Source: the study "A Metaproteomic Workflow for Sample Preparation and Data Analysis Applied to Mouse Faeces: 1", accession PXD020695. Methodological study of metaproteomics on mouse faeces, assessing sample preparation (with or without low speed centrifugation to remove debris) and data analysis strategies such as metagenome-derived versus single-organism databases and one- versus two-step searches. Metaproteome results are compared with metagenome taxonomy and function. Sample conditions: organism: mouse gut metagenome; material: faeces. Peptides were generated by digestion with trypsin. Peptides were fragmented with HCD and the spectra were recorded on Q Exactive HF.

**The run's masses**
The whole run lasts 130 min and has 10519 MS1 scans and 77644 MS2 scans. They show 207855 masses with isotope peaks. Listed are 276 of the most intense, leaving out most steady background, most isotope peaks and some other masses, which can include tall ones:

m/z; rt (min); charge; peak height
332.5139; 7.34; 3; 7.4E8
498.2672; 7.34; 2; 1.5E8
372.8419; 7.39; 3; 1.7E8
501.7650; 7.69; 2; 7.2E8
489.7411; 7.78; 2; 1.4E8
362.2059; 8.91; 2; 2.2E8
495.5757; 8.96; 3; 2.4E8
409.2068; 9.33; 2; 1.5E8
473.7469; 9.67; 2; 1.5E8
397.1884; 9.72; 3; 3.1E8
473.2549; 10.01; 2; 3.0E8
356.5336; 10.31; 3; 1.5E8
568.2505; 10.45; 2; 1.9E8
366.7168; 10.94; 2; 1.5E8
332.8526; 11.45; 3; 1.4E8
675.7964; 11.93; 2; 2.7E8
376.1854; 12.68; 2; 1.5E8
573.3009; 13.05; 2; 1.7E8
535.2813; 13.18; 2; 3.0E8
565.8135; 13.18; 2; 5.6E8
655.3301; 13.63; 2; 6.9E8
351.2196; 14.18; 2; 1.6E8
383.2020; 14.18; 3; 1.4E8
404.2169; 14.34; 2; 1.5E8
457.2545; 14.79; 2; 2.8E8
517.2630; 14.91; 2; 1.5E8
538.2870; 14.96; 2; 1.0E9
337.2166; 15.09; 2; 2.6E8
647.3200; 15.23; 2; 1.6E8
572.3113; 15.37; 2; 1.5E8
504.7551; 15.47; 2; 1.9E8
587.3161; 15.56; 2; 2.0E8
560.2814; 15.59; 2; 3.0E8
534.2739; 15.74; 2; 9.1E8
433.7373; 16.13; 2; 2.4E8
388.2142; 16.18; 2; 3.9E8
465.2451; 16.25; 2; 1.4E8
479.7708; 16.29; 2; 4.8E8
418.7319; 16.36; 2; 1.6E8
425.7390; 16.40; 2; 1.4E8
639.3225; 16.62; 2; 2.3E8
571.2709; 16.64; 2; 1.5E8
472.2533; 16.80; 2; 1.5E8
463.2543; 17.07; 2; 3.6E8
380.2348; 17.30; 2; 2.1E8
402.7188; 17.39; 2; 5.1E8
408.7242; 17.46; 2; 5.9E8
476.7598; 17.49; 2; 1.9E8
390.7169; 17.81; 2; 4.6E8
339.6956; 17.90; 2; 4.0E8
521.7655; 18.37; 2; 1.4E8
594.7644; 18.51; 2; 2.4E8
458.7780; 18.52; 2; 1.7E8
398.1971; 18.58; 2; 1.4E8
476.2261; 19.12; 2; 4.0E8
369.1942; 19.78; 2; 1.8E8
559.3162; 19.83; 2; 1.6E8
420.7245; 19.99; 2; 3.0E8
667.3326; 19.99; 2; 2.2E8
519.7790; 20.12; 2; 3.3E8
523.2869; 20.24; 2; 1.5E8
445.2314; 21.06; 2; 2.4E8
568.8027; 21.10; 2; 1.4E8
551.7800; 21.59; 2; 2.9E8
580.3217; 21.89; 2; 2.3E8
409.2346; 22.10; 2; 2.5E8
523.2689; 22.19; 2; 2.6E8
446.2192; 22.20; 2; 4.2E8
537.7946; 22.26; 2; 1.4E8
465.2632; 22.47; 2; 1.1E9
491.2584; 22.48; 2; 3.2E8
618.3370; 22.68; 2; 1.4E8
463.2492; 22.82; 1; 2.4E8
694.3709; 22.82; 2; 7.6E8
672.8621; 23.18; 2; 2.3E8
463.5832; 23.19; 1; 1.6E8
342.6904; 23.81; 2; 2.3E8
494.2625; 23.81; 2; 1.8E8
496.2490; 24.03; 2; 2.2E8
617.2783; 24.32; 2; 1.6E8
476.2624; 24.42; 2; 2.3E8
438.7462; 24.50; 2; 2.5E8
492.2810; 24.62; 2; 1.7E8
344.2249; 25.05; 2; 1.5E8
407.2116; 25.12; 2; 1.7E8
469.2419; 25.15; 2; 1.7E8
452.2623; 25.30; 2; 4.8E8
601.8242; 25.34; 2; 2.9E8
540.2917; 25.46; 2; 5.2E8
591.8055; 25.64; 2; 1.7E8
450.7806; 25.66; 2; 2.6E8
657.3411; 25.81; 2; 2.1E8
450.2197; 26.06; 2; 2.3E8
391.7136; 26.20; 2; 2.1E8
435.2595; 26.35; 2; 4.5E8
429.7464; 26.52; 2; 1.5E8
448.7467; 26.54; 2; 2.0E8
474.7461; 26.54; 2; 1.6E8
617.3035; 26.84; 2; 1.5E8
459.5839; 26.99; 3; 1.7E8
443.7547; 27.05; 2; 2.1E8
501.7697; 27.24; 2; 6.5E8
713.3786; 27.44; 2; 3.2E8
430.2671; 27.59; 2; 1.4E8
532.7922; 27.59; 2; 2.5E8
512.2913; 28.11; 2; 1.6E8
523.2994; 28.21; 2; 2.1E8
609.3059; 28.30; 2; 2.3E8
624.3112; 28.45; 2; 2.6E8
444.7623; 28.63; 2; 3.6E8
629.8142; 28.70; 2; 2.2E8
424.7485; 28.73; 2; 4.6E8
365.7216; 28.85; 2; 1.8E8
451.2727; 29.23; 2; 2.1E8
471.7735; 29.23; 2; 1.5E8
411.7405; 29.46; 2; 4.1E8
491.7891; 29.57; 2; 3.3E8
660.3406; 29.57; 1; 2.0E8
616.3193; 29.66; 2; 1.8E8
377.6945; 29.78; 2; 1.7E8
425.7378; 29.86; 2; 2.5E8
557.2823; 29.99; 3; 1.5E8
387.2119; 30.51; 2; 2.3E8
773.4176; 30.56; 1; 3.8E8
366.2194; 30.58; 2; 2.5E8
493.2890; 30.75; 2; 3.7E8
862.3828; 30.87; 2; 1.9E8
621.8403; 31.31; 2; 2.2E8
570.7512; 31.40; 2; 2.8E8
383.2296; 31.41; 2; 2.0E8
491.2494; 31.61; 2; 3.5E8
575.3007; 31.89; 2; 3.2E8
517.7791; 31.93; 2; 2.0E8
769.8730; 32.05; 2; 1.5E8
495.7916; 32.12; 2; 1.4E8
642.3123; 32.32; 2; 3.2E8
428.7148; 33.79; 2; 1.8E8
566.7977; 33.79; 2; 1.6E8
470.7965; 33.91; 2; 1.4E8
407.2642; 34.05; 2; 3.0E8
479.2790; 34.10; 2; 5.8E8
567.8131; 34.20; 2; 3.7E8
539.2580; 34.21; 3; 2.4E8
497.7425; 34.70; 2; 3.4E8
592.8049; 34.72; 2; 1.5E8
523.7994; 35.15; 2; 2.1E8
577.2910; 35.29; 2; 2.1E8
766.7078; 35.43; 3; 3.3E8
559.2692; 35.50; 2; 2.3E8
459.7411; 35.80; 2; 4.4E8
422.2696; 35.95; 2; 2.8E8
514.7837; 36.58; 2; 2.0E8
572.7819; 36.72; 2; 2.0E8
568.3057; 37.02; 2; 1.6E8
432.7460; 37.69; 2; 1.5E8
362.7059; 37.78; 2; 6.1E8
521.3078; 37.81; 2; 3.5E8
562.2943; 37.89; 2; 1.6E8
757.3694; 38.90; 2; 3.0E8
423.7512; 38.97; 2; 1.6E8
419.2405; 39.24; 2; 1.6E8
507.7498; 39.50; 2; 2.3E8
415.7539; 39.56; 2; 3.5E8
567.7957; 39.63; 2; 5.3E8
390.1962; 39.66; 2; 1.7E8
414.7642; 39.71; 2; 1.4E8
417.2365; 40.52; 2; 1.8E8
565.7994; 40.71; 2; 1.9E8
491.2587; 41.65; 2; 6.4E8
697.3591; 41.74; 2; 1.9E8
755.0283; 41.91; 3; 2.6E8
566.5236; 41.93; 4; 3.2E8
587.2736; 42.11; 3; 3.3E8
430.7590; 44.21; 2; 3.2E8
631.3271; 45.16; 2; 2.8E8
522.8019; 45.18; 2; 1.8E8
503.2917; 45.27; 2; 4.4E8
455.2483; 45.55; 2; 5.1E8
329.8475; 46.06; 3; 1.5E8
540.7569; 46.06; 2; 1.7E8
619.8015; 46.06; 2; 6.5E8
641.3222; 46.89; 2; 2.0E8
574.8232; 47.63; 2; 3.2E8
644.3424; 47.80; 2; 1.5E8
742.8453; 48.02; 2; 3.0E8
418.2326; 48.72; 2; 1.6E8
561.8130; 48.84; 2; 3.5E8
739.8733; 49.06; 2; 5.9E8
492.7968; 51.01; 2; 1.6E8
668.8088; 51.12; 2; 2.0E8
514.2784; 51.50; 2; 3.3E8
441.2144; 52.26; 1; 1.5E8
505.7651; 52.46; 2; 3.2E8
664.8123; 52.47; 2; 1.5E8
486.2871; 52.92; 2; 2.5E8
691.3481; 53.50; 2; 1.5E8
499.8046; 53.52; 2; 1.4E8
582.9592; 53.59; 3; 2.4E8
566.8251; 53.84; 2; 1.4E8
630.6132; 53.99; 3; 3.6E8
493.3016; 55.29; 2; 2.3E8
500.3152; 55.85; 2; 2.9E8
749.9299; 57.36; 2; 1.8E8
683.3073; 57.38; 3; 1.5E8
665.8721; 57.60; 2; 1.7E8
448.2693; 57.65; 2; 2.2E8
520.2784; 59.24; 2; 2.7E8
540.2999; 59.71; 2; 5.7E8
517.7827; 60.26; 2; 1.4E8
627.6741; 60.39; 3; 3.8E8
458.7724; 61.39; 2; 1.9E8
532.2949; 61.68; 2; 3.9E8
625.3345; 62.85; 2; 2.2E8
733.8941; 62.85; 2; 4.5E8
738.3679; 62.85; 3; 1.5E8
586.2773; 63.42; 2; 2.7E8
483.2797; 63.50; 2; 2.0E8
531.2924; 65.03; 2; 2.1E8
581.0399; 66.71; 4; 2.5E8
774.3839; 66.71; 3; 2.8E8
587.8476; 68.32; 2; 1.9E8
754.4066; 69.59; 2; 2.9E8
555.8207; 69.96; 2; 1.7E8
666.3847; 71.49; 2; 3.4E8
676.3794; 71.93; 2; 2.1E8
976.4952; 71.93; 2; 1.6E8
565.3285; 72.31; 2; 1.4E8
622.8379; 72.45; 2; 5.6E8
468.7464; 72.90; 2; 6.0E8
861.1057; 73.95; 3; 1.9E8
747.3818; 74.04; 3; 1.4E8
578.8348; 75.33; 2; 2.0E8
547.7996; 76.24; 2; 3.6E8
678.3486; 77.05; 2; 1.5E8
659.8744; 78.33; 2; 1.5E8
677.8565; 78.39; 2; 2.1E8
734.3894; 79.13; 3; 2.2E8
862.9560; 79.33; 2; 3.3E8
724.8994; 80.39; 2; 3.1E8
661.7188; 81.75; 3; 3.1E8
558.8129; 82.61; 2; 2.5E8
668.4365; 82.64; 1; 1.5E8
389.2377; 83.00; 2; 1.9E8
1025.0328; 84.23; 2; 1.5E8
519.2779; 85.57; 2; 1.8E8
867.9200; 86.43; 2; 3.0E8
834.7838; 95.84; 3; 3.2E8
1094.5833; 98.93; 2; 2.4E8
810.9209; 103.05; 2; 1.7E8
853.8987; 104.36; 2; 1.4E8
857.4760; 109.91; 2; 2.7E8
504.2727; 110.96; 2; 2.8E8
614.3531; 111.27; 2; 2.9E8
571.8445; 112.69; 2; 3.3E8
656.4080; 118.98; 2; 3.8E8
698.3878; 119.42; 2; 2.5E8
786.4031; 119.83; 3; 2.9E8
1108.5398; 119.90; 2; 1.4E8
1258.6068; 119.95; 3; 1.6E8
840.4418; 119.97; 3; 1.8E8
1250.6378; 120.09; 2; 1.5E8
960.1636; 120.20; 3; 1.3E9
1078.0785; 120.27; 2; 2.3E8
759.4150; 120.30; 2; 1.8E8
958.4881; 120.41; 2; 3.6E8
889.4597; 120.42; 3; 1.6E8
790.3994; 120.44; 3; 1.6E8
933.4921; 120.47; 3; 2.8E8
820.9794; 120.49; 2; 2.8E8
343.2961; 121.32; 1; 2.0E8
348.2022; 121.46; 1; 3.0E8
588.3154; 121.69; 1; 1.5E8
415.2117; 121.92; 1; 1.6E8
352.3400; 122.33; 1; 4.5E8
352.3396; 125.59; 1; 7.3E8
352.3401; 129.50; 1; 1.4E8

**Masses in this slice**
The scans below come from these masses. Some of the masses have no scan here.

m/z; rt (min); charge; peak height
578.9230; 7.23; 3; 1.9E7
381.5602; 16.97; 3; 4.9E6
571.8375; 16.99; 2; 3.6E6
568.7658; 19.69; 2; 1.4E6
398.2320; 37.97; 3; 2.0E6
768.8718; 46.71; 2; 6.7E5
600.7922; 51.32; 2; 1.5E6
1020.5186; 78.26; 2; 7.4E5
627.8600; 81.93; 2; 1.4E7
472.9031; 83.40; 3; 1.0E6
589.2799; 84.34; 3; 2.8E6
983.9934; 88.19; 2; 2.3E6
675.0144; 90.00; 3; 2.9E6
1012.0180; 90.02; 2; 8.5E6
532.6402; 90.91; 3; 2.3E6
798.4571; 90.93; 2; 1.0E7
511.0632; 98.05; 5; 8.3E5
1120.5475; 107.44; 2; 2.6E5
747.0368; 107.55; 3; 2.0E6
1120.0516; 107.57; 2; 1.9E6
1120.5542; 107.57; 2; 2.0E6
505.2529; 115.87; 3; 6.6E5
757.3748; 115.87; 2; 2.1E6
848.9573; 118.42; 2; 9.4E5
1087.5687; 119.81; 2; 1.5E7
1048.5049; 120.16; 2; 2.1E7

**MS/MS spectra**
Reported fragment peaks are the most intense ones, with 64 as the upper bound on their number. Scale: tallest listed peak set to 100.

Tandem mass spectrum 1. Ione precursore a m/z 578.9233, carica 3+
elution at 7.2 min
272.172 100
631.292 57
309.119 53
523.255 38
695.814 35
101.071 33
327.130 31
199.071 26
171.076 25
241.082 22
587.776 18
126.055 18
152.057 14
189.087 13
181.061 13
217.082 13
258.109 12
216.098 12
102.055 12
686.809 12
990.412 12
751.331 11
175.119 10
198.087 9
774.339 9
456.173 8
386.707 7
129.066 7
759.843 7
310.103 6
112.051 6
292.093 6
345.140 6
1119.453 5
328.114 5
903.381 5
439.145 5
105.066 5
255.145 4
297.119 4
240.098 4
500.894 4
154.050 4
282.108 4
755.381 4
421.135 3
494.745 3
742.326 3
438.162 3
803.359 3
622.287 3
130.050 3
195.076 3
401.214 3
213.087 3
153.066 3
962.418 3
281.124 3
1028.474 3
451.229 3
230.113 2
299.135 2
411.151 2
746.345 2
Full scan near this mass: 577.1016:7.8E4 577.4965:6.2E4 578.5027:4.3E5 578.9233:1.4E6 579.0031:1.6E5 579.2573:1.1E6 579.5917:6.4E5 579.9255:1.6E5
Peptide candidates:
1. ESQESEGSESQREPR: 99%
Annotated peaks: 101.071 = immonium Q, 102.055 = a1, 175.119 = y1, 189.087 = a2, 198.087 = internal SQ-H2O, 199.071 = b2-H2O, 216.098 = internal SQ, 217.082 = b2, 230.113 = internal QE-CO, 240.098 = internal QE-H2O, 255.145 = y2-NH3, 258.109 = internal QE, 272.172 = y2, 327.130 = b3-H2O, 328.114 = b3-NH3, 345.140 = b3, 386.707 = y6++, 401.214 = y3, 451.229 = y7++, 456.173 = b4-H2O, 494.745 = y8++, 523.255 = y9++, 587.776 = y10++, 622.287 = y11-H2O++, 631.292 = y11++, 686.809 = y12-H2O++, 695.814 = y12++, 751.331 = y13-NH3++, 755.381 = y6-NH3, 759.843 = y13++, 803.359 = y14++, 1028.474 = y9-NH3

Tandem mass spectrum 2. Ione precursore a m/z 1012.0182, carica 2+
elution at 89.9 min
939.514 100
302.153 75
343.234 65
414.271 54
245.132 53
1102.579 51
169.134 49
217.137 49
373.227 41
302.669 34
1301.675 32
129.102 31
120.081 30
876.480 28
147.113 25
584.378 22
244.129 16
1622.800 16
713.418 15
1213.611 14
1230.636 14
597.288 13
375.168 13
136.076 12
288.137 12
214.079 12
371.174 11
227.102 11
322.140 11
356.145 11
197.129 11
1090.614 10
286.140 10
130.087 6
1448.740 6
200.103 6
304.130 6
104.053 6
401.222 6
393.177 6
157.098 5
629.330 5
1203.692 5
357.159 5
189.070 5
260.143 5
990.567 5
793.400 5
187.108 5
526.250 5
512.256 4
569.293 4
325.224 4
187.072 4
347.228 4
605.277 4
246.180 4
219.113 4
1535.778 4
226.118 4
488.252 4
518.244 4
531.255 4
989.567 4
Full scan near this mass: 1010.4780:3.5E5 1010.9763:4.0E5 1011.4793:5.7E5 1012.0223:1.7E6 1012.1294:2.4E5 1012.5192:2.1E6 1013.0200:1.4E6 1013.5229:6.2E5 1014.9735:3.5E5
Peptide candidates:
1. LMGVSSFAQYPEEGIAPVK: 99%
Annotated peaks: 104.053 = immonium M, 120.081 = immonium F, 129.102 = y1-H2O, 130.087 = y1-NH3, 136.076 = immonium Y, 147.113 = y1, 157.098 = internal GV, 169.134 = internal PV-CO, 187.072 = internal EG, 187.108 = internal VS, 189.070 = internal MG, 197.129 = internal PV, 200.103 = internal AQ, 217.137 = a2, 219.113 = internal FA, 226.118 = internal GVS-H2O, 227.102 = internal PE, 244.129 = internal GVS, 245.132 = b2, 246.180 = y2, 288.137 = internal MGV, 302.153 = b3, 304.130 = internal SSF-H2O, 322.140 = internal SSF, 325.224 = y3-H2O, 343.234 = y3, 356.145 = internal PEE, 373.227 = a4, 375.168 = internal MGVS, 393.177 = internal SSFA, 401.222 = b4, 414.271 = y4, 488.252 = b5, 526.250 = internal PEEGI, 584.378 = y6, 597.288 = internal PEEGIA, 713.418 = y7, 939.514 = y9, 1102.579 = y10, 1213.611 = y11-NH3, 1230.636 = y11, 1301.675 = y12, 1448.740 = y13, 1535.778 = y14, 1622.800 = y15

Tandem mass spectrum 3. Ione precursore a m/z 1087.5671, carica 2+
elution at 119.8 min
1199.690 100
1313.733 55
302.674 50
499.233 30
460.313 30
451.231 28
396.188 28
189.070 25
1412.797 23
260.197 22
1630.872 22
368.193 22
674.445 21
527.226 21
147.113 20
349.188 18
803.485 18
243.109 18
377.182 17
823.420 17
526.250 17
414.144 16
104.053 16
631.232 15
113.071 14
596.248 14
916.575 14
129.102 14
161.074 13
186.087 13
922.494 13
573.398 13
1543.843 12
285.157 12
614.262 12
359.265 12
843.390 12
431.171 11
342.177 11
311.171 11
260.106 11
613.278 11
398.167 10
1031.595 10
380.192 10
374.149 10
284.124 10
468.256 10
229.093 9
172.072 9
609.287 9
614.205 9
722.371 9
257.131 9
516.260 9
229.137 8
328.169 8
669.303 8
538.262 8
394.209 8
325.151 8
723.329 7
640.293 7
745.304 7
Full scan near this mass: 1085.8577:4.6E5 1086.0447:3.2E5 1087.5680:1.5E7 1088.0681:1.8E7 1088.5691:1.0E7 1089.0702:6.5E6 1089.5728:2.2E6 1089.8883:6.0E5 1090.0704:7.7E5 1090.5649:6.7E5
Peptide candidates:
1. GMANGLSMVNPADIETLTVLK: 99%
Annotated peaks: 104.053 = immonium M, 129.102 = y1-H2O, 147.113 = y1, 161.074 = a2, 172.072 = internal NG, 186.087 = internal AN, 189.070 = b2, 243.109 = internal ANG, 260.106 = b3, 260.197 = y2, 284.124 = internal PAD, 285.157 = internal NGL, 311.171 = internal VNP, 359.265 = y3, 374.149 = b4, 398.167 = internal NPAD, 414.144 = b5-NH3, 431.171 = b5, 460.313 = y4, 526.250 = b6-H2O, 527.226 = b6-NH3, 573.398 = y5, 613.278 = b7-H2O, 614.262 = b7-NH3, 674.445 = y6, 745.304 = b8-NH3, 803.485 = y7, 843.390 = b9-H2O, 916.575 = y8, 1031.595 = y9, 1199.690 = y11, 1313.733 = y12, 1412.797 = y13, 1543.843 = y14, 1630.872 = y15

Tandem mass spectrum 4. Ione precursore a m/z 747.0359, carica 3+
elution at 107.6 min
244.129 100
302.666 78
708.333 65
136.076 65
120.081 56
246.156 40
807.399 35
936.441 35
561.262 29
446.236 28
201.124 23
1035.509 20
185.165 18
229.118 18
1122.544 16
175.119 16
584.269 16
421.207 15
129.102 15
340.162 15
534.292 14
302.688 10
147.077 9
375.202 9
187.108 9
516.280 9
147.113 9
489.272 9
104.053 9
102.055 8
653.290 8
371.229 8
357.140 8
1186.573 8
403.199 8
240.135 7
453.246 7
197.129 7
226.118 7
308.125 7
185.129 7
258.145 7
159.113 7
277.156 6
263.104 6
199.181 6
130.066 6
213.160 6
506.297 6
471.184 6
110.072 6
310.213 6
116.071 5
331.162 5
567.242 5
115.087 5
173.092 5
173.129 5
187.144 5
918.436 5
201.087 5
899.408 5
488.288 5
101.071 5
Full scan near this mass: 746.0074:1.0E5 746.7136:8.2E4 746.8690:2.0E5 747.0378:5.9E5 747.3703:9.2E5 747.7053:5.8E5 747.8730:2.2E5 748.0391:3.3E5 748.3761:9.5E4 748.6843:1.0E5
Peptide candidates:
1. YGSLLPGSDNLSVEVFDAEAR: 99%
Annotated peaks: 102.055 = immonium E, 120.081 = immonium F, 136.076 = immonium Y, 159.113 = internal SV-CO, 173.092 = internal AE-CO, 173.129 = internal SL-CO, 175.119 = y1, 187.108 = internal SV, 201.087 = internal AE, 201.124 = internal SL, 229.118 = internal VE, 240.135 = internal GSL-H2O, 246.156 = y2, 258.145 = internal GSL, 263.104 = internal FD, 308.125 = b3, 357.140 = internal PGSD, 371.229 = internal GSLL, 375.202 = y3, 403.199 = b4-H2O, 421.207 = b4, 446.236 = y4, 471.184 = internal PGSDN, 506.297 = a5, 516.280 = b5-H2O, 534.292 = b5, 561.262 = y5, 584.269 = internal PGSDNL, 708.333 = y6, 807.399 = y7, 918.436 = y8-H2O, 936.441 = y8, 1035.509 = y9, 1122.544 = y10, 1186.573 = b12-H2O

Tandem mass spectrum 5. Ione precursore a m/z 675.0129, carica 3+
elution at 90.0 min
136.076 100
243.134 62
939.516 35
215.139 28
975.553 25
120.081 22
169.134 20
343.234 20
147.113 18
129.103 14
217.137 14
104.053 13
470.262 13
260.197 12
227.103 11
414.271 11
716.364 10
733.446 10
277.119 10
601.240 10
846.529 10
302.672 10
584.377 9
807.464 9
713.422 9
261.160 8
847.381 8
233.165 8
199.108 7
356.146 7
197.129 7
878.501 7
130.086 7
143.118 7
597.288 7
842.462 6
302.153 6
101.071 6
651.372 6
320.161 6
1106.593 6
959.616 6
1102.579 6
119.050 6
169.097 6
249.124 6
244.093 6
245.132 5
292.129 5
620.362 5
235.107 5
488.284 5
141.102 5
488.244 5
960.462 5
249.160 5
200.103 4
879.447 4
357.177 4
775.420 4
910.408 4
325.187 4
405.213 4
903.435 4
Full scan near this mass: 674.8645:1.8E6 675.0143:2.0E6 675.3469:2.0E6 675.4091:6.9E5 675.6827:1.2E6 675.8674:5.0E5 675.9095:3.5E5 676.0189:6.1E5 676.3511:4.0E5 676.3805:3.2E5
The same neutral mass as scan 2, in a different charge state and at about the same time. Recurring here: scan 2's b3, y1, y3, y4, y6, y7, y9 and y10.
Peptide candidates:
1. LMGVSSFAQYPEEGIAPVK: 99%
Annotated peaks: 101.071 = immonium Q, 104.053 = immonium M, 120.081 = immonium F, 129.103 = y1-H2O, 130.086 = y1-NH3, 136.076 = immonium Y, 141.102 = internal AP-CO, 147.113 = y1, 169.097 = internal AP, 169.134 = internal PV-CO, 197.129 = internal PV, 199.108 = internal PE-CO, 200.103 = internal AQ, 217.137 = a2, 227.103 = internal PE, 235.107 = internal SF, 245.132 = b2, 292.129 = internal QY, 302.153 = b3, 343.234 = y3, 356.146 = internal PEE, 414.271 = y4, 470.262 = y9++, 584.377 = y6, 597.288 = internal PEEGIA, 713.422 = y7, 716.364 = y13-NH3++, 842.462 = y8, 903.435 = b9-H2O, 939.516 = y9, 1102.579 = y10
Looks chimeric with: LEMPAGVYIDIK [z=2] - 243.134 = b2, 260.197 = y2, 651.372 = y5, 807.464 = y7, 878.501 = y8, 975.553 = y9, 1106.593 = y10

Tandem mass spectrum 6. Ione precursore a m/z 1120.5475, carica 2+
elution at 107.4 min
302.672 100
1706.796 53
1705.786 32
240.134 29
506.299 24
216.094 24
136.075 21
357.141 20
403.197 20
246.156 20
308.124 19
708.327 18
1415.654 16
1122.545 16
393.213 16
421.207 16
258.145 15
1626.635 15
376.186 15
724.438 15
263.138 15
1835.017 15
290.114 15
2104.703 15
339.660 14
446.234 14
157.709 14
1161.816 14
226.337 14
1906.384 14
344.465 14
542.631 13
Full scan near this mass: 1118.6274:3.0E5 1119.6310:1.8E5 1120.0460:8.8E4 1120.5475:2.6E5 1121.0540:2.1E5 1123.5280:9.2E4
Against scan 4, the neutral mass is about 0.99 Da heavier. Recurring here: scan 4's b3, b4, y2, y4, y6 and y10.
Peptide candidates:
1. YGSLLPGSDN[+0.9840]LSVEVFDAEAR: 75%
2. YGSLLPGSDNLSVEVFDAEAR via the M+1 peak: 15%
The 1 Da shift has two readings: isotope or deamidation.
Annotated peaks for the leading candidate: 136.075 = immonium Y, 240.134 = internal GSL-H2O, 246.156 = y2, 258.145 = internal GSL, 290.114 = b3-H2O, 308.124 = b3, 357.141 = internal PGSD, 376.186 = internal EVF, 393.213 = a4, 403.197 = b4-H2O, 421.207 = b4, 446.234 = y4, 708.327 = y6, 1122.545 = y10, 1415.654 = b14-H2O, 1706.796 = y16

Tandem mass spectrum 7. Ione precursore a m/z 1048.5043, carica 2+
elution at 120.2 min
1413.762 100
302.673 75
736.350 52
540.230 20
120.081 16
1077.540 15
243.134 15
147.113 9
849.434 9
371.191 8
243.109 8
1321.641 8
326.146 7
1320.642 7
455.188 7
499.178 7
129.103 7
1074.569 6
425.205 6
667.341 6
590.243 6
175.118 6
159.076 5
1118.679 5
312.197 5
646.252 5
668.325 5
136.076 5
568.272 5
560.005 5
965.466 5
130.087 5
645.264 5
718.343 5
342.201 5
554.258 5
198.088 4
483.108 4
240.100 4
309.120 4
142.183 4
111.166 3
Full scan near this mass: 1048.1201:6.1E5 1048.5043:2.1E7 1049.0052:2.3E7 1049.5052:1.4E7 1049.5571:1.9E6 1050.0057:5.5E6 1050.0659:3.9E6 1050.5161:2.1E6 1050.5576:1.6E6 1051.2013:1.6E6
Peptide candidates:
1. TGAGNDFLGWIDLPVDYDK: 90%
Annotated peaks: 120.081 = immonium F, 129.103 = y1-H2O, 130.087 = y1-NH3, 136.076 = immonium Y, 147.113 = y1, 159.076 = b2, 243.109 = internal AGN, 342.201 = internal IDL, 425.205 = y3, 499.178 = b6-NH3, 540.230 = y4, 590.243 = internal PVDYD, 645.264 = b7-H2O, 646.252 = b7-NH3, 718.343 = y6-H2O, 736.350 = y6, 849.434 = y7, 1077.540 = y9, 1320.642 = y11, 1321.641 = y11 isotope

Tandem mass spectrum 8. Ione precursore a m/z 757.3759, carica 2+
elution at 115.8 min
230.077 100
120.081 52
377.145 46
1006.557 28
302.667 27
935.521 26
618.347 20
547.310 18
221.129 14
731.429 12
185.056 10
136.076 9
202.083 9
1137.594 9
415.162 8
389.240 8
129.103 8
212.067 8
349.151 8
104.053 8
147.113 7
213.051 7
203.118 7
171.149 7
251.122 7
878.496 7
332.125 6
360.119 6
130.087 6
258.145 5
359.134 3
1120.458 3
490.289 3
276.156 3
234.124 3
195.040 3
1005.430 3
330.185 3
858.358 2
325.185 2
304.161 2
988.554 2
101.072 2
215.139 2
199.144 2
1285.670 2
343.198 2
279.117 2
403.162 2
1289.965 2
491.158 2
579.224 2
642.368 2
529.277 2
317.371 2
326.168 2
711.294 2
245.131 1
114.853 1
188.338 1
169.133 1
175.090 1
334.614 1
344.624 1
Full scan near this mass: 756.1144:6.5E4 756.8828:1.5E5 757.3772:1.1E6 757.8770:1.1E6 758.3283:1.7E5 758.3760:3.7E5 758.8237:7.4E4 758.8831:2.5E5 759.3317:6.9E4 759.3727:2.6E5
Peptide candidates:
1. DNFMAGFIAGTLEK: 99%
Annotated peaks: 104.053 = immonium M, 120.081 = immonium F, 129.103 = y1-H2O, 130.087 = y1-NH3, 147.113 = y1, 202.083 = a2, 212.067 = b2-H2O, 213.051 = b2-NH3, 215.139 = internal TL, 230.077 = b2, 251.122 = internal FM-CO, 258.145 = y2-H2O, 276.156 = y2, 279.117 = internal FM, 343.198 = internal IAGT, 349.151 = a3, 359.134 = b3-H2O, 360.119 = b3-NH3, 377.145 = b3, 389.240 = y3, 490.289 = y4, 491.158 = b4-NH3, 547.310 = y5, 579.224 = b5, 618.347 = y6, 731.429 = y7, 878.496 = y8, 935.521 = y9, 988.554 = y10-H2O, 1006.557 = y10, 1137.594 = y11

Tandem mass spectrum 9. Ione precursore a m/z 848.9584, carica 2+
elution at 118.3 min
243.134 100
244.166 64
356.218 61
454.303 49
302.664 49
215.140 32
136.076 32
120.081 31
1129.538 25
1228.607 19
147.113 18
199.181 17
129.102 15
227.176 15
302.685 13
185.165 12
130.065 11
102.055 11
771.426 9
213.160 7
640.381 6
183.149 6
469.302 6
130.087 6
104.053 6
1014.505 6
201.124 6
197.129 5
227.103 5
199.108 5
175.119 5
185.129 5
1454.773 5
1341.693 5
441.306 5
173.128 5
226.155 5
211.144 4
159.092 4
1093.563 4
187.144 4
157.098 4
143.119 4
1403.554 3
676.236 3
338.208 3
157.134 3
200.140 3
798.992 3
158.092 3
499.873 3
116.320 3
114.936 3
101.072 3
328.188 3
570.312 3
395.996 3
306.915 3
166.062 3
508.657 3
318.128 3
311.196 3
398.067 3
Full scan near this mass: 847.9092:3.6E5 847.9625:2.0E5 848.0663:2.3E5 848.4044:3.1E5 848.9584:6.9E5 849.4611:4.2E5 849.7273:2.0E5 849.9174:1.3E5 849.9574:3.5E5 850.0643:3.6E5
Peptide candidates:
1. LELLVDNEMWPLPK: 99%
Annotated peaks: 102.055 = immonium E, 104.053 = immonium M, 129.102 = y1-H2O, 130.087 = y1-NH3, 147.113 = y1, 159.092 = immonium W, 183.149 = internal PL-CO, 185.165 = internal LV-CO, 199.181 = internal LL-CO, 211.144 = internal PL, 213.160 = internal LV, 215.140 = a2, 226.155 = y2-H2O, 227.176 = internal LL, 243.134 = b2, 244.166 = y2, 318.128 = internal MW, 328.188 = internal LVD, 338.208 = b3-H2O, 356.218 = b3, 441.306 = a4, 454.303 = y4, 469.302 = b4, 640.381 = y5, 771.426 = y6, 1014.505 = y8, 1129.538 = y9, 1228.607 = y10, 1341.693 = y11, 1454.773 = y12

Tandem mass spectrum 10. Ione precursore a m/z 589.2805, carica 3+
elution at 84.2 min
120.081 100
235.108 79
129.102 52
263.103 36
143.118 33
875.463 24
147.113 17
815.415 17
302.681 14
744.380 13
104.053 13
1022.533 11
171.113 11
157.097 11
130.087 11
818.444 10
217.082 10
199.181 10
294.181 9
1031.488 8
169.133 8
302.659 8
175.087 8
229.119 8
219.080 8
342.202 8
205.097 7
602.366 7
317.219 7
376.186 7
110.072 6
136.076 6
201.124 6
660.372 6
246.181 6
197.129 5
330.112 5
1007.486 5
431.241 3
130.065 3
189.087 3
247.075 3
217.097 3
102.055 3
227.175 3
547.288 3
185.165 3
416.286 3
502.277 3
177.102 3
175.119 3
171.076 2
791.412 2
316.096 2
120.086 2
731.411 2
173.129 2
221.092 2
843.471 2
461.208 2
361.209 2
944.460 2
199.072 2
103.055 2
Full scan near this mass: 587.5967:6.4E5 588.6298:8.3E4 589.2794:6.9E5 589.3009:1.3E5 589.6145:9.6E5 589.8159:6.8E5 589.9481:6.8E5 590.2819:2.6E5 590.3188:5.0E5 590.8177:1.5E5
Peptide candidates:
1. DFLLDMSEAGGQAHFK: 99%
Annotated peaks: 102.055 = immonium E, 104.053 = immonium M, 110.072 = immonium H, 120.081 = immonium F, 129.102 = y1-H2O, 130.087 = y1-NH3, 147.113 = y1, 189.087 = internal SE-CO, 199.072 = internal SE-H2O, 199.181 = internal LL-CO, 201.124 = internal LD-CO, 217.082 = internal SE, 219.080 = internal MS, 227.175 = internal LL, 229.119 = internal LD, 235.108 = a2, 247.075 = internal DM, 263.103 = b2, 294.181 = y2, 342.202 = internal LLD, 376.186 = b3, 431.241 = y3, 502.277 = y4, 744.380 = y7, 815.415 = y8, 944.460 = y9, 1031.488 = y10

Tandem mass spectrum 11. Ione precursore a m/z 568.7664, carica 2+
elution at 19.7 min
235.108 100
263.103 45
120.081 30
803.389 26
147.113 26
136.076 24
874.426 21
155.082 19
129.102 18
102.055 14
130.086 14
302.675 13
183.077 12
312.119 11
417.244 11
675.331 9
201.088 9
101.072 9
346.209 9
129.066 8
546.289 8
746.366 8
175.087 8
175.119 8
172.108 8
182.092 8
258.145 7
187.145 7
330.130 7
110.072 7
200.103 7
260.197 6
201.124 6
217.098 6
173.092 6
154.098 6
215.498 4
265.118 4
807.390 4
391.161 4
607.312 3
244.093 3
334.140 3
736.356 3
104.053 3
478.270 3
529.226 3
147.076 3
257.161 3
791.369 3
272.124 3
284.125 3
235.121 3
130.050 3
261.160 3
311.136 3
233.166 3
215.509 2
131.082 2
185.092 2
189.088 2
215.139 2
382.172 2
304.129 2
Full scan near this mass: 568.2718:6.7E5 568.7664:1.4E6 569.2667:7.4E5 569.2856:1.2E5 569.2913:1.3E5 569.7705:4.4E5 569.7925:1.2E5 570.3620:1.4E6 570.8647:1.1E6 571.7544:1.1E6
Peptide candidates:
1. DFAGAEEAAQK: 99%
Annotated peaks: 101.072 = immonium Q, 102.055 = immonium E, 120.081 = immonium F, 129.066 = internal AG, 129.102 = y1-H2O, 130.086 = y1-NH3, 147.113 = y1, 172.108 = internal AQ-CO, 173.092 = internal AE-CO, 183.077 = internal AE-H2O, 200.103 = internal AQ, 201.088 = internal AE, 235.108 = a2, 257.161 = y2-H2O, 258.145 = y2-NH3, 263.103 = b2, 272.124 = internal EAA, 312.119 = internal AEE-H2O, 330.130 = internal AEE, 334.140 = b3, 346.209 = y3, 391.161 = b4, 417.244 = y4, 546.289 = y5, 675.331 = y6, 746.366 = y7, 803.389 = y8, 874.426 = y9

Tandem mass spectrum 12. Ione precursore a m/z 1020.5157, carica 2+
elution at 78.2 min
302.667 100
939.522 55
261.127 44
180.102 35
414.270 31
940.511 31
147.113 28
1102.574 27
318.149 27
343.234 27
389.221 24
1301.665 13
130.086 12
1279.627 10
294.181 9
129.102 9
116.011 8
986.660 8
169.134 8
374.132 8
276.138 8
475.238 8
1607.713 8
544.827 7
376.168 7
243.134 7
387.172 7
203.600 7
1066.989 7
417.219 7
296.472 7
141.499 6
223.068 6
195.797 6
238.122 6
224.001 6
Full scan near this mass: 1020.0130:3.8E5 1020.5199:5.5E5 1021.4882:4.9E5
Peptide candidates:
1. LM[+15.9949]GVSSFAQYPEEGIAPVK via the M+1 peak: 99%
Annotated peaks: 129.102 = y1-H2O, 130.086 = y1-NH3, 147.113 = y1, 261.127 = b2, 318.149 = b3, 343.234 = y3, 389.221 = a4, 414.270 = y4, 417.219 = b4, 939.522 = y9, 1102.574 = y10, 1301.665 = y12

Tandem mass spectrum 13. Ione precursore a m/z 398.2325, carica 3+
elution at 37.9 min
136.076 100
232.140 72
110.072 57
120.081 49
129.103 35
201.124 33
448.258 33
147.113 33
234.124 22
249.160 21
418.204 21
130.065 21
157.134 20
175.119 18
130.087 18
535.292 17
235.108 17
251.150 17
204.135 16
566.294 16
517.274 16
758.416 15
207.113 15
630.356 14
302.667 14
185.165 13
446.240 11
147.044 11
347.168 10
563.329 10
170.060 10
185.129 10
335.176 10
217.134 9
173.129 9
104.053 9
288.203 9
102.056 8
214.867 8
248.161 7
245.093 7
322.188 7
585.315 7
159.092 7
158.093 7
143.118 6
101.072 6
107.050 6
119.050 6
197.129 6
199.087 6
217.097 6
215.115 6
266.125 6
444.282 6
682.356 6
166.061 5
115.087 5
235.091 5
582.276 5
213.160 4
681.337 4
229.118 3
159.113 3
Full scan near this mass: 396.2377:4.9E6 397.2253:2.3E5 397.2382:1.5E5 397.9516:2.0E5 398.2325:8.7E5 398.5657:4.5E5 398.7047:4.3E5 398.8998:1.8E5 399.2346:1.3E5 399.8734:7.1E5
Peptide candidates:
1. LALHQLVADGR: 99%
Annotated peaks: 101.072 = immonium Q, 110.072 = immonium H, 157.134 = a2, 158.093 = y1-NH3, 175.119 = y1, 185.129 = b2, 215.115 = y2-NH3, 232.140 = y2, 322.188 = internal ALH, 347.168 = y3, 418.204 = y4, 517.274 = y5, 563.329 = b5, 630.356 = y6, 758.416 = y7

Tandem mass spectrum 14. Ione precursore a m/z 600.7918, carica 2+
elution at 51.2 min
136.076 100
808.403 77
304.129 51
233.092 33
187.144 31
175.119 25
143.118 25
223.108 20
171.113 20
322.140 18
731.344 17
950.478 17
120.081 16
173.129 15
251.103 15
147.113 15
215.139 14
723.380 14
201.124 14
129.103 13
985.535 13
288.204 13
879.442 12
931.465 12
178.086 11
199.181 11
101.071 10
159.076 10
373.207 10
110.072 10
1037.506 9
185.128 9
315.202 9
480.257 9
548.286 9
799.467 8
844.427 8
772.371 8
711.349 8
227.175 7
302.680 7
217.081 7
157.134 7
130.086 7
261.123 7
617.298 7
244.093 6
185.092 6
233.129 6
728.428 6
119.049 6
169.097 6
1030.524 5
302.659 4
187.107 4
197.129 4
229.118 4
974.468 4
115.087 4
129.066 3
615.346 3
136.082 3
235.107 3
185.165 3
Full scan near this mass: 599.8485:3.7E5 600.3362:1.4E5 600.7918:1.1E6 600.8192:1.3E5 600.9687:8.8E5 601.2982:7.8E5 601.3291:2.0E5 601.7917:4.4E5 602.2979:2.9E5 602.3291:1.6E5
Peptide candidates:
1. YSAAPYMEIR: 99%
Annotated peaks: 136.076 = immonium Y, 159.076 = internal SA, 169.097 = internal AP, 175.119 = y1, 223.108 = a2, 233.092 = b2-H2O, 233.129 = internal PY-CO, 251.103 = b2, 261.123 = internal PY, 288.204 = y2, 304.129 = b3-H2O, 322.140 = b3, 548.286 = y4, 711.349 = y5, 808.403 = y6, 879.442 = y7, 950.478 = y8, 1037.506 = y9

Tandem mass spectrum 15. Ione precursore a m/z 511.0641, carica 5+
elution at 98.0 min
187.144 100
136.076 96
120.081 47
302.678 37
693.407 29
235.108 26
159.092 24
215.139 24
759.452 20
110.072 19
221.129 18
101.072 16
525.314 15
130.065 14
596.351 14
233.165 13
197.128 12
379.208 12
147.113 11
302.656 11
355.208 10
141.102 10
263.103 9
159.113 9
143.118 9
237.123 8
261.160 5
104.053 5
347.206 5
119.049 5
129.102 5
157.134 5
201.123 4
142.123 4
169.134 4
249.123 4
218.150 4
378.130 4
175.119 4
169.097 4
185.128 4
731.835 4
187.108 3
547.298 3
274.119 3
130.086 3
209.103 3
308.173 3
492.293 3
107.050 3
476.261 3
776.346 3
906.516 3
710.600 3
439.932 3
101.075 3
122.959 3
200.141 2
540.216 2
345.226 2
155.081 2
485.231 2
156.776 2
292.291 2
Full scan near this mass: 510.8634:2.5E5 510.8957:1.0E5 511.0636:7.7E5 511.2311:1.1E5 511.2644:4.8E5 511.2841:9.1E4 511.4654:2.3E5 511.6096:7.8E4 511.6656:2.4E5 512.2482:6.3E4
Peptide candidates:
1. TIDFDIIHSHDWLTYPAGIHAK via the M+1 peak: 90%
Annotated peaks: 110.072 = immonium H, 120.081 = immonium F, 129.102 = y1-H2O, 130.086 = y1-NH3, 136.076 = immonium Y, 141.102 = internal PA-CO, 147.113 = y1, 159.092 = immonium W, 169.097 = internal PA, 187.144 = a2, 197.128 = b2-H2O, 200.141 = y2-H2O, 201.123 = y2-NH3, 209.103 = internal HA, 215.139 = b2, 218.150 = y2, 235.108 = internal DF-CO, 263.103 = internal DF, 308.173 = internal GIH, 347.206 = y7++, 355.208 = y3, 378.130 = internal DFD, 379.208 = internal AGIH, 476.261 = internal PAGIH, 525.314 = y5, 547.298 = internal PAGIHA, 596.351 = y6, 693.407 = y7, 731.835 = b12-H2O++

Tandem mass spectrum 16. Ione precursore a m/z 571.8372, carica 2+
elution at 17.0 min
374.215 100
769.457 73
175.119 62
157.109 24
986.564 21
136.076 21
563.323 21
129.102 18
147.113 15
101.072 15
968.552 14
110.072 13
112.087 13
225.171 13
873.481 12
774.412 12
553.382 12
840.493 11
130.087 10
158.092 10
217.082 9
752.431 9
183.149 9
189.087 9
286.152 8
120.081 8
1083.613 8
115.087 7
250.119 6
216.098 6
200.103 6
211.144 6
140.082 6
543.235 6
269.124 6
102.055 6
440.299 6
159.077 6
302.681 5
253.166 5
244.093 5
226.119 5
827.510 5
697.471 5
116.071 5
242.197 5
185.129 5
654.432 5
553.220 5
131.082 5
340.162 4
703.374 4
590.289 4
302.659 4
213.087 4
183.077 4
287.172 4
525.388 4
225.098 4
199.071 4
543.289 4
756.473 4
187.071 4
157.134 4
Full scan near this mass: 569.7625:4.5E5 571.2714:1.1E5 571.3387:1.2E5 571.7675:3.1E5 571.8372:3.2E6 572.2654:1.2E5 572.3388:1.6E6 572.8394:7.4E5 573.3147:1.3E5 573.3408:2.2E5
Peptide candidates:
1. RIVAITDAQR: 99%
Annotated peaks: 101.072 = immonium Q, 112.087 = immonium R-NH3, 157.109 = y1-H2O, 157.134 = internal AI-CO, 158.092 = y1-NH3, 159.077 = internal DA-CO, 175.119 = y1, 185.129 = internal AI, 187.071 = internal DA, 189.087 = internal TD-CO, 199.071 = internal TD-H2O, 200.103 = internal AQ, 217.082 = internal TD, 242.197 = a2, 253.166 = b2-NH3, 286.152 = y2-NH3, 374.215 = y3, 440.299 = b4, 525.388 = a5, 553.382 = b5, 563.323 = precursor-NH3++, 590.289 = y5, 654.432 = b6, 703.374 = y6, 752.431 = b7-NH3, 769.457 = b7, 774.412 = y7, 840.493 = b8, 873.481 = y8, 968.552 = b9, 986.564 = y9

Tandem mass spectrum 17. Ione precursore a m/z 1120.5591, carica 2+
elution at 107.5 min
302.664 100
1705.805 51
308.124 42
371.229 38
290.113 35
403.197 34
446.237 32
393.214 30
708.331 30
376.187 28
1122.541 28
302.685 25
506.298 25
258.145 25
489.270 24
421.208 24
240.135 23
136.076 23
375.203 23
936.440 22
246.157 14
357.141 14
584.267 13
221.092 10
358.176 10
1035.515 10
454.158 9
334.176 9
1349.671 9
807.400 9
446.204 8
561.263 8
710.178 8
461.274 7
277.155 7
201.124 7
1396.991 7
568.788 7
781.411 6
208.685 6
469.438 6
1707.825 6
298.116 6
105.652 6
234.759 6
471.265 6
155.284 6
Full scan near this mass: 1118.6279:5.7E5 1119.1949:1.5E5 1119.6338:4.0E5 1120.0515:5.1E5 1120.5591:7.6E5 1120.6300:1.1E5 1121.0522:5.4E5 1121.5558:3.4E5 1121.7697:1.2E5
Peptide candidates:
1. YGSLLPGSDNLSVEVFDAEAR via the M+1 peak: 99%
Annotated peaks: 136.076 = immonium Y, 201.124 = internal SL, 221.092 = b2, 240.135 = internal GSL-H2O, 246.157 = y2, 258.145 = internal GSL, 290.113 = b3-H2O, 308.124 = b3, 357.141 = internal PGSD, 358.176 = y3-NH3, 371.229 = internal GSLL, 375.203 = y3, 376.187 = internal EVF, 393.214 = a4, 403.197 = b4-H2O, 421.208 = b4, 446.237 = y4, 561.263 = y5, 584.267 = internal PGSDNL, 708.331 = y6, 807.400 = y7, 936.440 = y8, 1035.515 = y9, 1122.541 = y10, 1349.671 = y12, 1705.805 = y16

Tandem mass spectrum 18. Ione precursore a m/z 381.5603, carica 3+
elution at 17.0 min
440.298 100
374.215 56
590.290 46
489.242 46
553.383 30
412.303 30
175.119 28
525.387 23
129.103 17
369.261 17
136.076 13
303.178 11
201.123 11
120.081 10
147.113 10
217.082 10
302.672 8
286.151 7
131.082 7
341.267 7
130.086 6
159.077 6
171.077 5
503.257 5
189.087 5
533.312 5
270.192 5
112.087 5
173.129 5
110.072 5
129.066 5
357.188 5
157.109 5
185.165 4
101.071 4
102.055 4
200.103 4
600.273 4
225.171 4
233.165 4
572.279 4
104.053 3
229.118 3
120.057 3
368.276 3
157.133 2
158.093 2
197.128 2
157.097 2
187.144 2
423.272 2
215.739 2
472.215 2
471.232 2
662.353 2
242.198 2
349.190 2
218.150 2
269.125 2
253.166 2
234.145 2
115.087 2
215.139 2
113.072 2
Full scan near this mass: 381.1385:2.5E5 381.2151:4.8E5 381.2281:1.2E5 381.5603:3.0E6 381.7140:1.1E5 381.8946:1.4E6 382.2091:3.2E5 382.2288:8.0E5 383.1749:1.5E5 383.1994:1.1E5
The same neutral mass as scan 16, in a different charge state and at about the same time. Shared peaks include that scan's b4, b5, y1, y3 and y5.
Peptide candidates:
1. RIVAITDAQR: 99%
Annotated peaks: 101.071 = immonium Q, 112.087 = immonium R-NH3, 157.109 = y1-H2O, 158.093 = y1-NH3, 175.119 = y1, 187.144 = internal IT-CO, 189.087 = internal TD-CO, 197.128 = internal IT-H2O, 200.103 = internal AQ, 215.139 = internal IT, 217.082 = internal TD, 242.198 = a2, 253.166 = b2-NH3, 270.192 = b2, 286.151 = y2-NH3, 303.178 = y2, 341.267 = a3, 357.188 = y3-NH3, 369.261 = b3, 374.215 = y3, 412.303 = a4, 423.272 = b4-NH3, 440.298 = b4, 471.232 = y4-H2O, 472.215 = y4-NH3, 489.242 = y4, 525.387 = a5, 553.383 = b5, 572.279 = y5-H2O, 590.290 = y5

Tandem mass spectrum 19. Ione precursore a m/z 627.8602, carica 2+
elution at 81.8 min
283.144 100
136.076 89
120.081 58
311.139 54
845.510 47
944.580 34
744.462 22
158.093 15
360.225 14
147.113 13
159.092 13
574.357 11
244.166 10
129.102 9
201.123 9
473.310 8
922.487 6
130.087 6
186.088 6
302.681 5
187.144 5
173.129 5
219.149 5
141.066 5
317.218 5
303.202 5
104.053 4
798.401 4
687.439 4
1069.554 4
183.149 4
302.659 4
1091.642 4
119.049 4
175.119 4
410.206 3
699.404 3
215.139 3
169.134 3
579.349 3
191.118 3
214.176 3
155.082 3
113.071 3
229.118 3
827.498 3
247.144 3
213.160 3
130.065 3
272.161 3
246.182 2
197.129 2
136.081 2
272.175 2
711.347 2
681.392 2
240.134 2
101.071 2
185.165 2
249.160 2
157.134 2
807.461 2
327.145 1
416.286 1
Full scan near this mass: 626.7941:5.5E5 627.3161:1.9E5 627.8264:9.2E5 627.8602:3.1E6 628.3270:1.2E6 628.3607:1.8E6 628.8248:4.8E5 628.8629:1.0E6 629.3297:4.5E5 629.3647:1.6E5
Peptide candidates:
1. YFVTGLTIGGVK: 50%
2. YFVTGLTLGGVK: 50%
Mass alone cannot separate the I and L versions.
Annotated peaks for the leading candidate: 120.081 = immonium F, 129.102 = y1-H2O, 130.087 = y1-NH3, 136.076 = immonium Y, 147.113 = y1, 173.129 = internal VT-CO, 187.144 = internal LT-CO, 197.129 = internal LT-H2O, 201.123 = internal VT, 215.139 = internal LT, 219.149 = internal FV-CO, 246.182 = y2, 247.144 = internal FV, 272.161 = internal TGL, 283.144 = a2, 303.202 = y3, 311.139 = b2, 360.225 = y4, 410.206 = b3, 473.310 = y5, 574.357 = y6, 687.439 = y7, 744.462 = y8, 827.498 = y9-H2O, 845.510 = y9, 944.580 = y10, 1091.642 = y11

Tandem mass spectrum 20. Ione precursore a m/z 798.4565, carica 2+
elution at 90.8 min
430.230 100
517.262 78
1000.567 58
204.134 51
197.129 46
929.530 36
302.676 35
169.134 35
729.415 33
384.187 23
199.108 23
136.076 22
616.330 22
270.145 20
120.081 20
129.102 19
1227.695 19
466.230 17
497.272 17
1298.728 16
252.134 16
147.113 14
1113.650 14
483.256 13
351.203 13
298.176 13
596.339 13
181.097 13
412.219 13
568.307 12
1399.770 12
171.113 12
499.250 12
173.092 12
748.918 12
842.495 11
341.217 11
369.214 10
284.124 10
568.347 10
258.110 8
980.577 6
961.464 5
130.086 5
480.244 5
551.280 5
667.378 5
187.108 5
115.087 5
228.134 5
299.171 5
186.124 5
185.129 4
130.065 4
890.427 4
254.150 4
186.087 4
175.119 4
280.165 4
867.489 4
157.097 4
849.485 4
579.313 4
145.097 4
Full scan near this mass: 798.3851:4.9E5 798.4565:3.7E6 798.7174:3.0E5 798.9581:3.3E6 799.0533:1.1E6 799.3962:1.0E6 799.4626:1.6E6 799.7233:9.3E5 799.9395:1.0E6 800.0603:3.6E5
Peptide candidates:
1. VPTANLASILVSPEGK: 99%
Annotated peaks: 129.102 = y1-H2O, 130.086 = y1-NH3, 145.097 = internal TA-CO, 147.113 = y1, 169.134 = a2, 171.113 = internal PT-CO, 173.092 = internal TA, 181.097 = internal PT-H2O, 185.129 = internal LA, 186.087 = internal AN, 186.124 = y2-H2O, 187.108 = y2-NH3, 197.129 = b2, 199.108 = internal PT, 204.134 = y2, 228.134 = internal NL, 252.134 = internal PTA-H2O, 270.145 = internal PTA, 280.165 = b3-H2O, 284.124 = internal PEG, 298.176 = b3, 299.171 = internal ANL, 341.217 = a4, 351.203 = b4-H2O, 369.214 = b4, 384.187 = internal PTAN, 412.219 = y4-H2O, 430.230 = y4, 466.230 = b5-NH3, 483.256 = b5, 497.272 = internal PTANL, 499.250 = y5-H2O, 517.262 = y5, 568.307 = internal PTANLA, 568.347 = a6, 579.313 = b6-NH3, 596.339 = b6, 616.330 = y6, 667.378 = b7, 729.415 = y7, 748.918 = y15++, 842.495 = y8, 849.485 = b9-H2O, 867.489 = b9, 929.530 = y9, 980.577 = b10, 1000.567 = y10, 1113.650 = y11, 1227.695 = y12, 1298.728 = y13, 1399.770 = y14

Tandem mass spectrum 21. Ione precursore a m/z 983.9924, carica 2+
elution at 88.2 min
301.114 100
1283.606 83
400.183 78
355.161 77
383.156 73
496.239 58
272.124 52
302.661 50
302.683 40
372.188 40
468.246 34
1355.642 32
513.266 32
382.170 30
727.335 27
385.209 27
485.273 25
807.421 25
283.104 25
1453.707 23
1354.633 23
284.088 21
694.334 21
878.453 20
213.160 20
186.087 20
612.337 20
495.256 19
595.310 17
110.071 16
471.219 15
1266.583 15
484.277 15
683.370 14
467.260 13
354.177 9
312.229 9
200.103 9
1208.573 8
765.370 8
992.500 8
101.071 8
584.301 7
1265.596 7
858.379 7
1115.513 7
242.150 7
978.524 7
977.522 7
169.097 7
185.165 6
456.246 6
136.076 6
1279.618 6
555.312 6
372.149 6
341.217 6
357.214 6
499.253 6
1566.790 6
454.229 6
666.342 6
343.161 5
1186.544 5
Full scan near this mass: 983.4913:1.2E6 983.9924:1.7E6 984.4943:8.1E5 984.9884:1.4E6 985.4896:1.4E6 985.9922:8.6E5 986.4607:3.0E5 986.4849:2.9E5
Peptide candidates:
1. GINDIGISFEEEVSLESK via the M+1 peak: 60%
Annotated peaks: 343.161 = internal IND, 372.188 = a4, 382.170 = b4-H2O, 383.156 = b4-NH3, 400.183 = b4, 456.246 = internal INDI, 485.273 = a5, 495.256 = b5-H2O, 496.239 = b5-NH3, 513.266 = b5, 666.342 = b7-NH3, 683.370 = b7, 1265.596 = y11-H2O, 1266.583 = y11-NH3, 1283.606 = y11, 1453.707 = y13, 1566.790 = y14

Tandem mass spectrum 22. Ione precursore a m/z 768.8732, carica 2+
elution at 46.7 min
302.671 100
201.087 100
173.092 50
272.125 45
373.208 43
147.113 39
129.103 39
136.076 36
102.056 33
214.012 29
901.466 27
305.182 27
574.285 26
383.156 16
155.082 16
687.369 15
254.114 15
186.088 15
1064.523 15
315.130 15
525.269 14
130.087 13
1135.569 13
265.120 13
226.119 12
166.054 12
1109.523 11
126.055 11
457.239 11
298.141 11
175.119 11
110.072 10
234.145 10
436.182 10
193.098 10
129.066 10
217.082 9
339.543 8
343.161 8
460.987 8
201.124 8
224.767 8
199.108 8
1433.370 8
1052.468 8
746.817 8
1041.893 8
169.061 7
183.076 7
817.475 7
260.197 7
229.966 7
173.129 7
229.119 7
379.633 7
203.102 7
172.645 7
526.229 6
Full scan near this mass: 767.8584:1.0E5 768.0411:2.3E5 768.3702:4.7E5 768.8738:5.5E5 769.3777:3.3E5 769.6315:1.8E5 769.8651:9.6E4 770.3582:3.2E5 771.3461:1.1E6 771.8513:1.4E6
Peptide candidates:
1. EAAEAYDVLSNPEK via the M+1 peak: 99%
Annotated peaks: 102.056 = a1, 129.103 = y1-H2O, 130.087 = y1-NH3, 136.076 = immonium Y, 147.113 = y1, 173.092 = a2, 173.129 = internal LS-CO, 183.076 = b2-H2O, 201.087 = b2, 201.124 = internal LS, 254.114 = b3-H2O, 272.125 = b3, 343.161 = internal AAEA, 373.208 = y3, 383.156 = b4-H2O, 574.285 = y5, 687.369 = y6, 901.466 = y8, 1064.523 = y9, 1135.569 = y10

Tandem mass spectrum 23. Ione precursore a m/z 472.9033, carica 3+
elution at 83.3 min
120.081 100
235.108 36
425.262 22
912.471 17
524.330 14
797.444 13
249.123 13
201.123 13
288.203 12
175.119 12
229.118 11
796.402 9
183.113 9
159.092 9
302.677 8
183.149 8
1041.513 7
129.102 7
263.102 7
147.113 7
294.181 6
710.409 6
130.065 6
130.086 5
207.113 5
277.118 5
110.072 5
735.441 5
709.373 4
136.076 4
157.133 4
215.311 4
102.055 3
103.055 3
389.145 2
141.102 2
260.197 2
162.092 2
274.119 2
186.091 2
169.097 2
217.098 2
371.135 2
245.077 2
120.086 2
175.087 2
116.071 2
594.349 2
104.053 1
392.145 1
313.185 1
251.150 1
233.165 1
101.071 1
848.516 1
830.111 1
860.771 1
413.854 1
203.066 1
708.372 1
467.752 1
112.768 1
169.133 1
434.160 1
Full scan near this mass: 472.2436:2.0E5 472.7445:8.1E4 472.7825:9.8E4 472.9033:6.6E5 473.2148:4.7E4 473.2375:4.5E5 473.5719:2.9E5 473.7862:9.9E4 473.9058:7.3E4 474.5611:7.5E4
Peptide candidates:
1. IDFEDSWVHLR: 99%
Annotated peaks: 102.055 = immonium E, 110.072 = immonium H, 120.081 = immonium F, 159.092 = immonium W, 175.119 = y1, 201.123 = a2, 203.066 = internal DS, 229.118 = b2, 235.108 = internal DF-CO, 245.077 = internal ED, 249.123 = internal FE-CO, 251.150 = internal HL, 263.102 = internal DF, 274.119 = internal SW, 277.118 = internal FE, 288.203 = y2, 371.135 = internal DSW-H2O, 389.145 = internal DSW, 392.145 = internal DFE, 425.262 = y3, 524.330 = y4, 710.409 = y5, 797.444 = y6, 912.471 = y7, 1041.513 = y8

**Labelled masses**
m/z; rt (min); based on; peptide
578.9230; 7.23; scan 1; ESQESEGSESQREPR
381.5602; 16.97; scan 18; RIVAITDAQR
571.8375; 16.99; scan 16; RIVAITDAQR
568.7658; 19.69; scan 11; DFAGAEEAAQK
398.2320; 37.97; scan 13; LALHQLVADGR
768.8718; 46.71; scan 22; EAAEAYDVLSNPEK via the M+1 peak
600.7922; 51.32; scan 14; YSAAPYMEIR
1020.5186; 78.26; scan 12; LM[+15.9949]GVSSFAQYPEEGIAPVK via the M+1 peak
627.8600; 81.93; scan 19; YFVTGLTIGGVK (I or L uncertain)
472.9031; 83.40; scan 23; IDFEDSWVHLR
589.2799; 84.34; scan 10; DFLLDMSEAGGQAHFK
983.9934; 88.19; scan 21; GINDIGISFEEEVSLESK via the M+1 peak (uncertain)
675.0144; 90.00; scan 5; LMGVSSFAQYPEEGIAPVK
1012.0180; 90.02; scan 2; LMGVSSFAQYPEEGIAPVK
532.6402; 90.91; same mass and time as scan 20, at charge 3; VPTANLASILVSPEGK
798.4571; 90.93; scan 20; VPTANLASILVSPEGK
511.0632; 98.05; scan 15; TIDFDIIHSHDWLTYPAGIHAK via the M+1 peak
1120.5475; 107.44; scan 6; YGSLLPGSDN[+0.9840]LSVEVFDAEAR (uncertain)
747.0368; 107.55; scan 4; YGSLLPGSDNLSVEVFDAEAR
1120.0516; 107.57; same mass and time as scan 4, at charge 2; YGSLLPGSDNLSVEVFDAEAR
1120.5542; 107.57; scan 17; YGSLLPGSDNLSVEVFDAEAR via the M+1 peak
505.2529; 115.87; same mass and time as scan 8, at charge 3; DNFMAGFIAGTLEK
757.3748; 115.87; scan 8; DNFMAGFIAGTLEK
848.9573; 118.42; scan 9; LELLVDNEMWPLPK
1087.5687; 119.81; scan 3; GMANGLSMVNPADIETLTVLK
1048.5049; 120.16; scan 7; TGAGNDFLGWIDLPVDYDK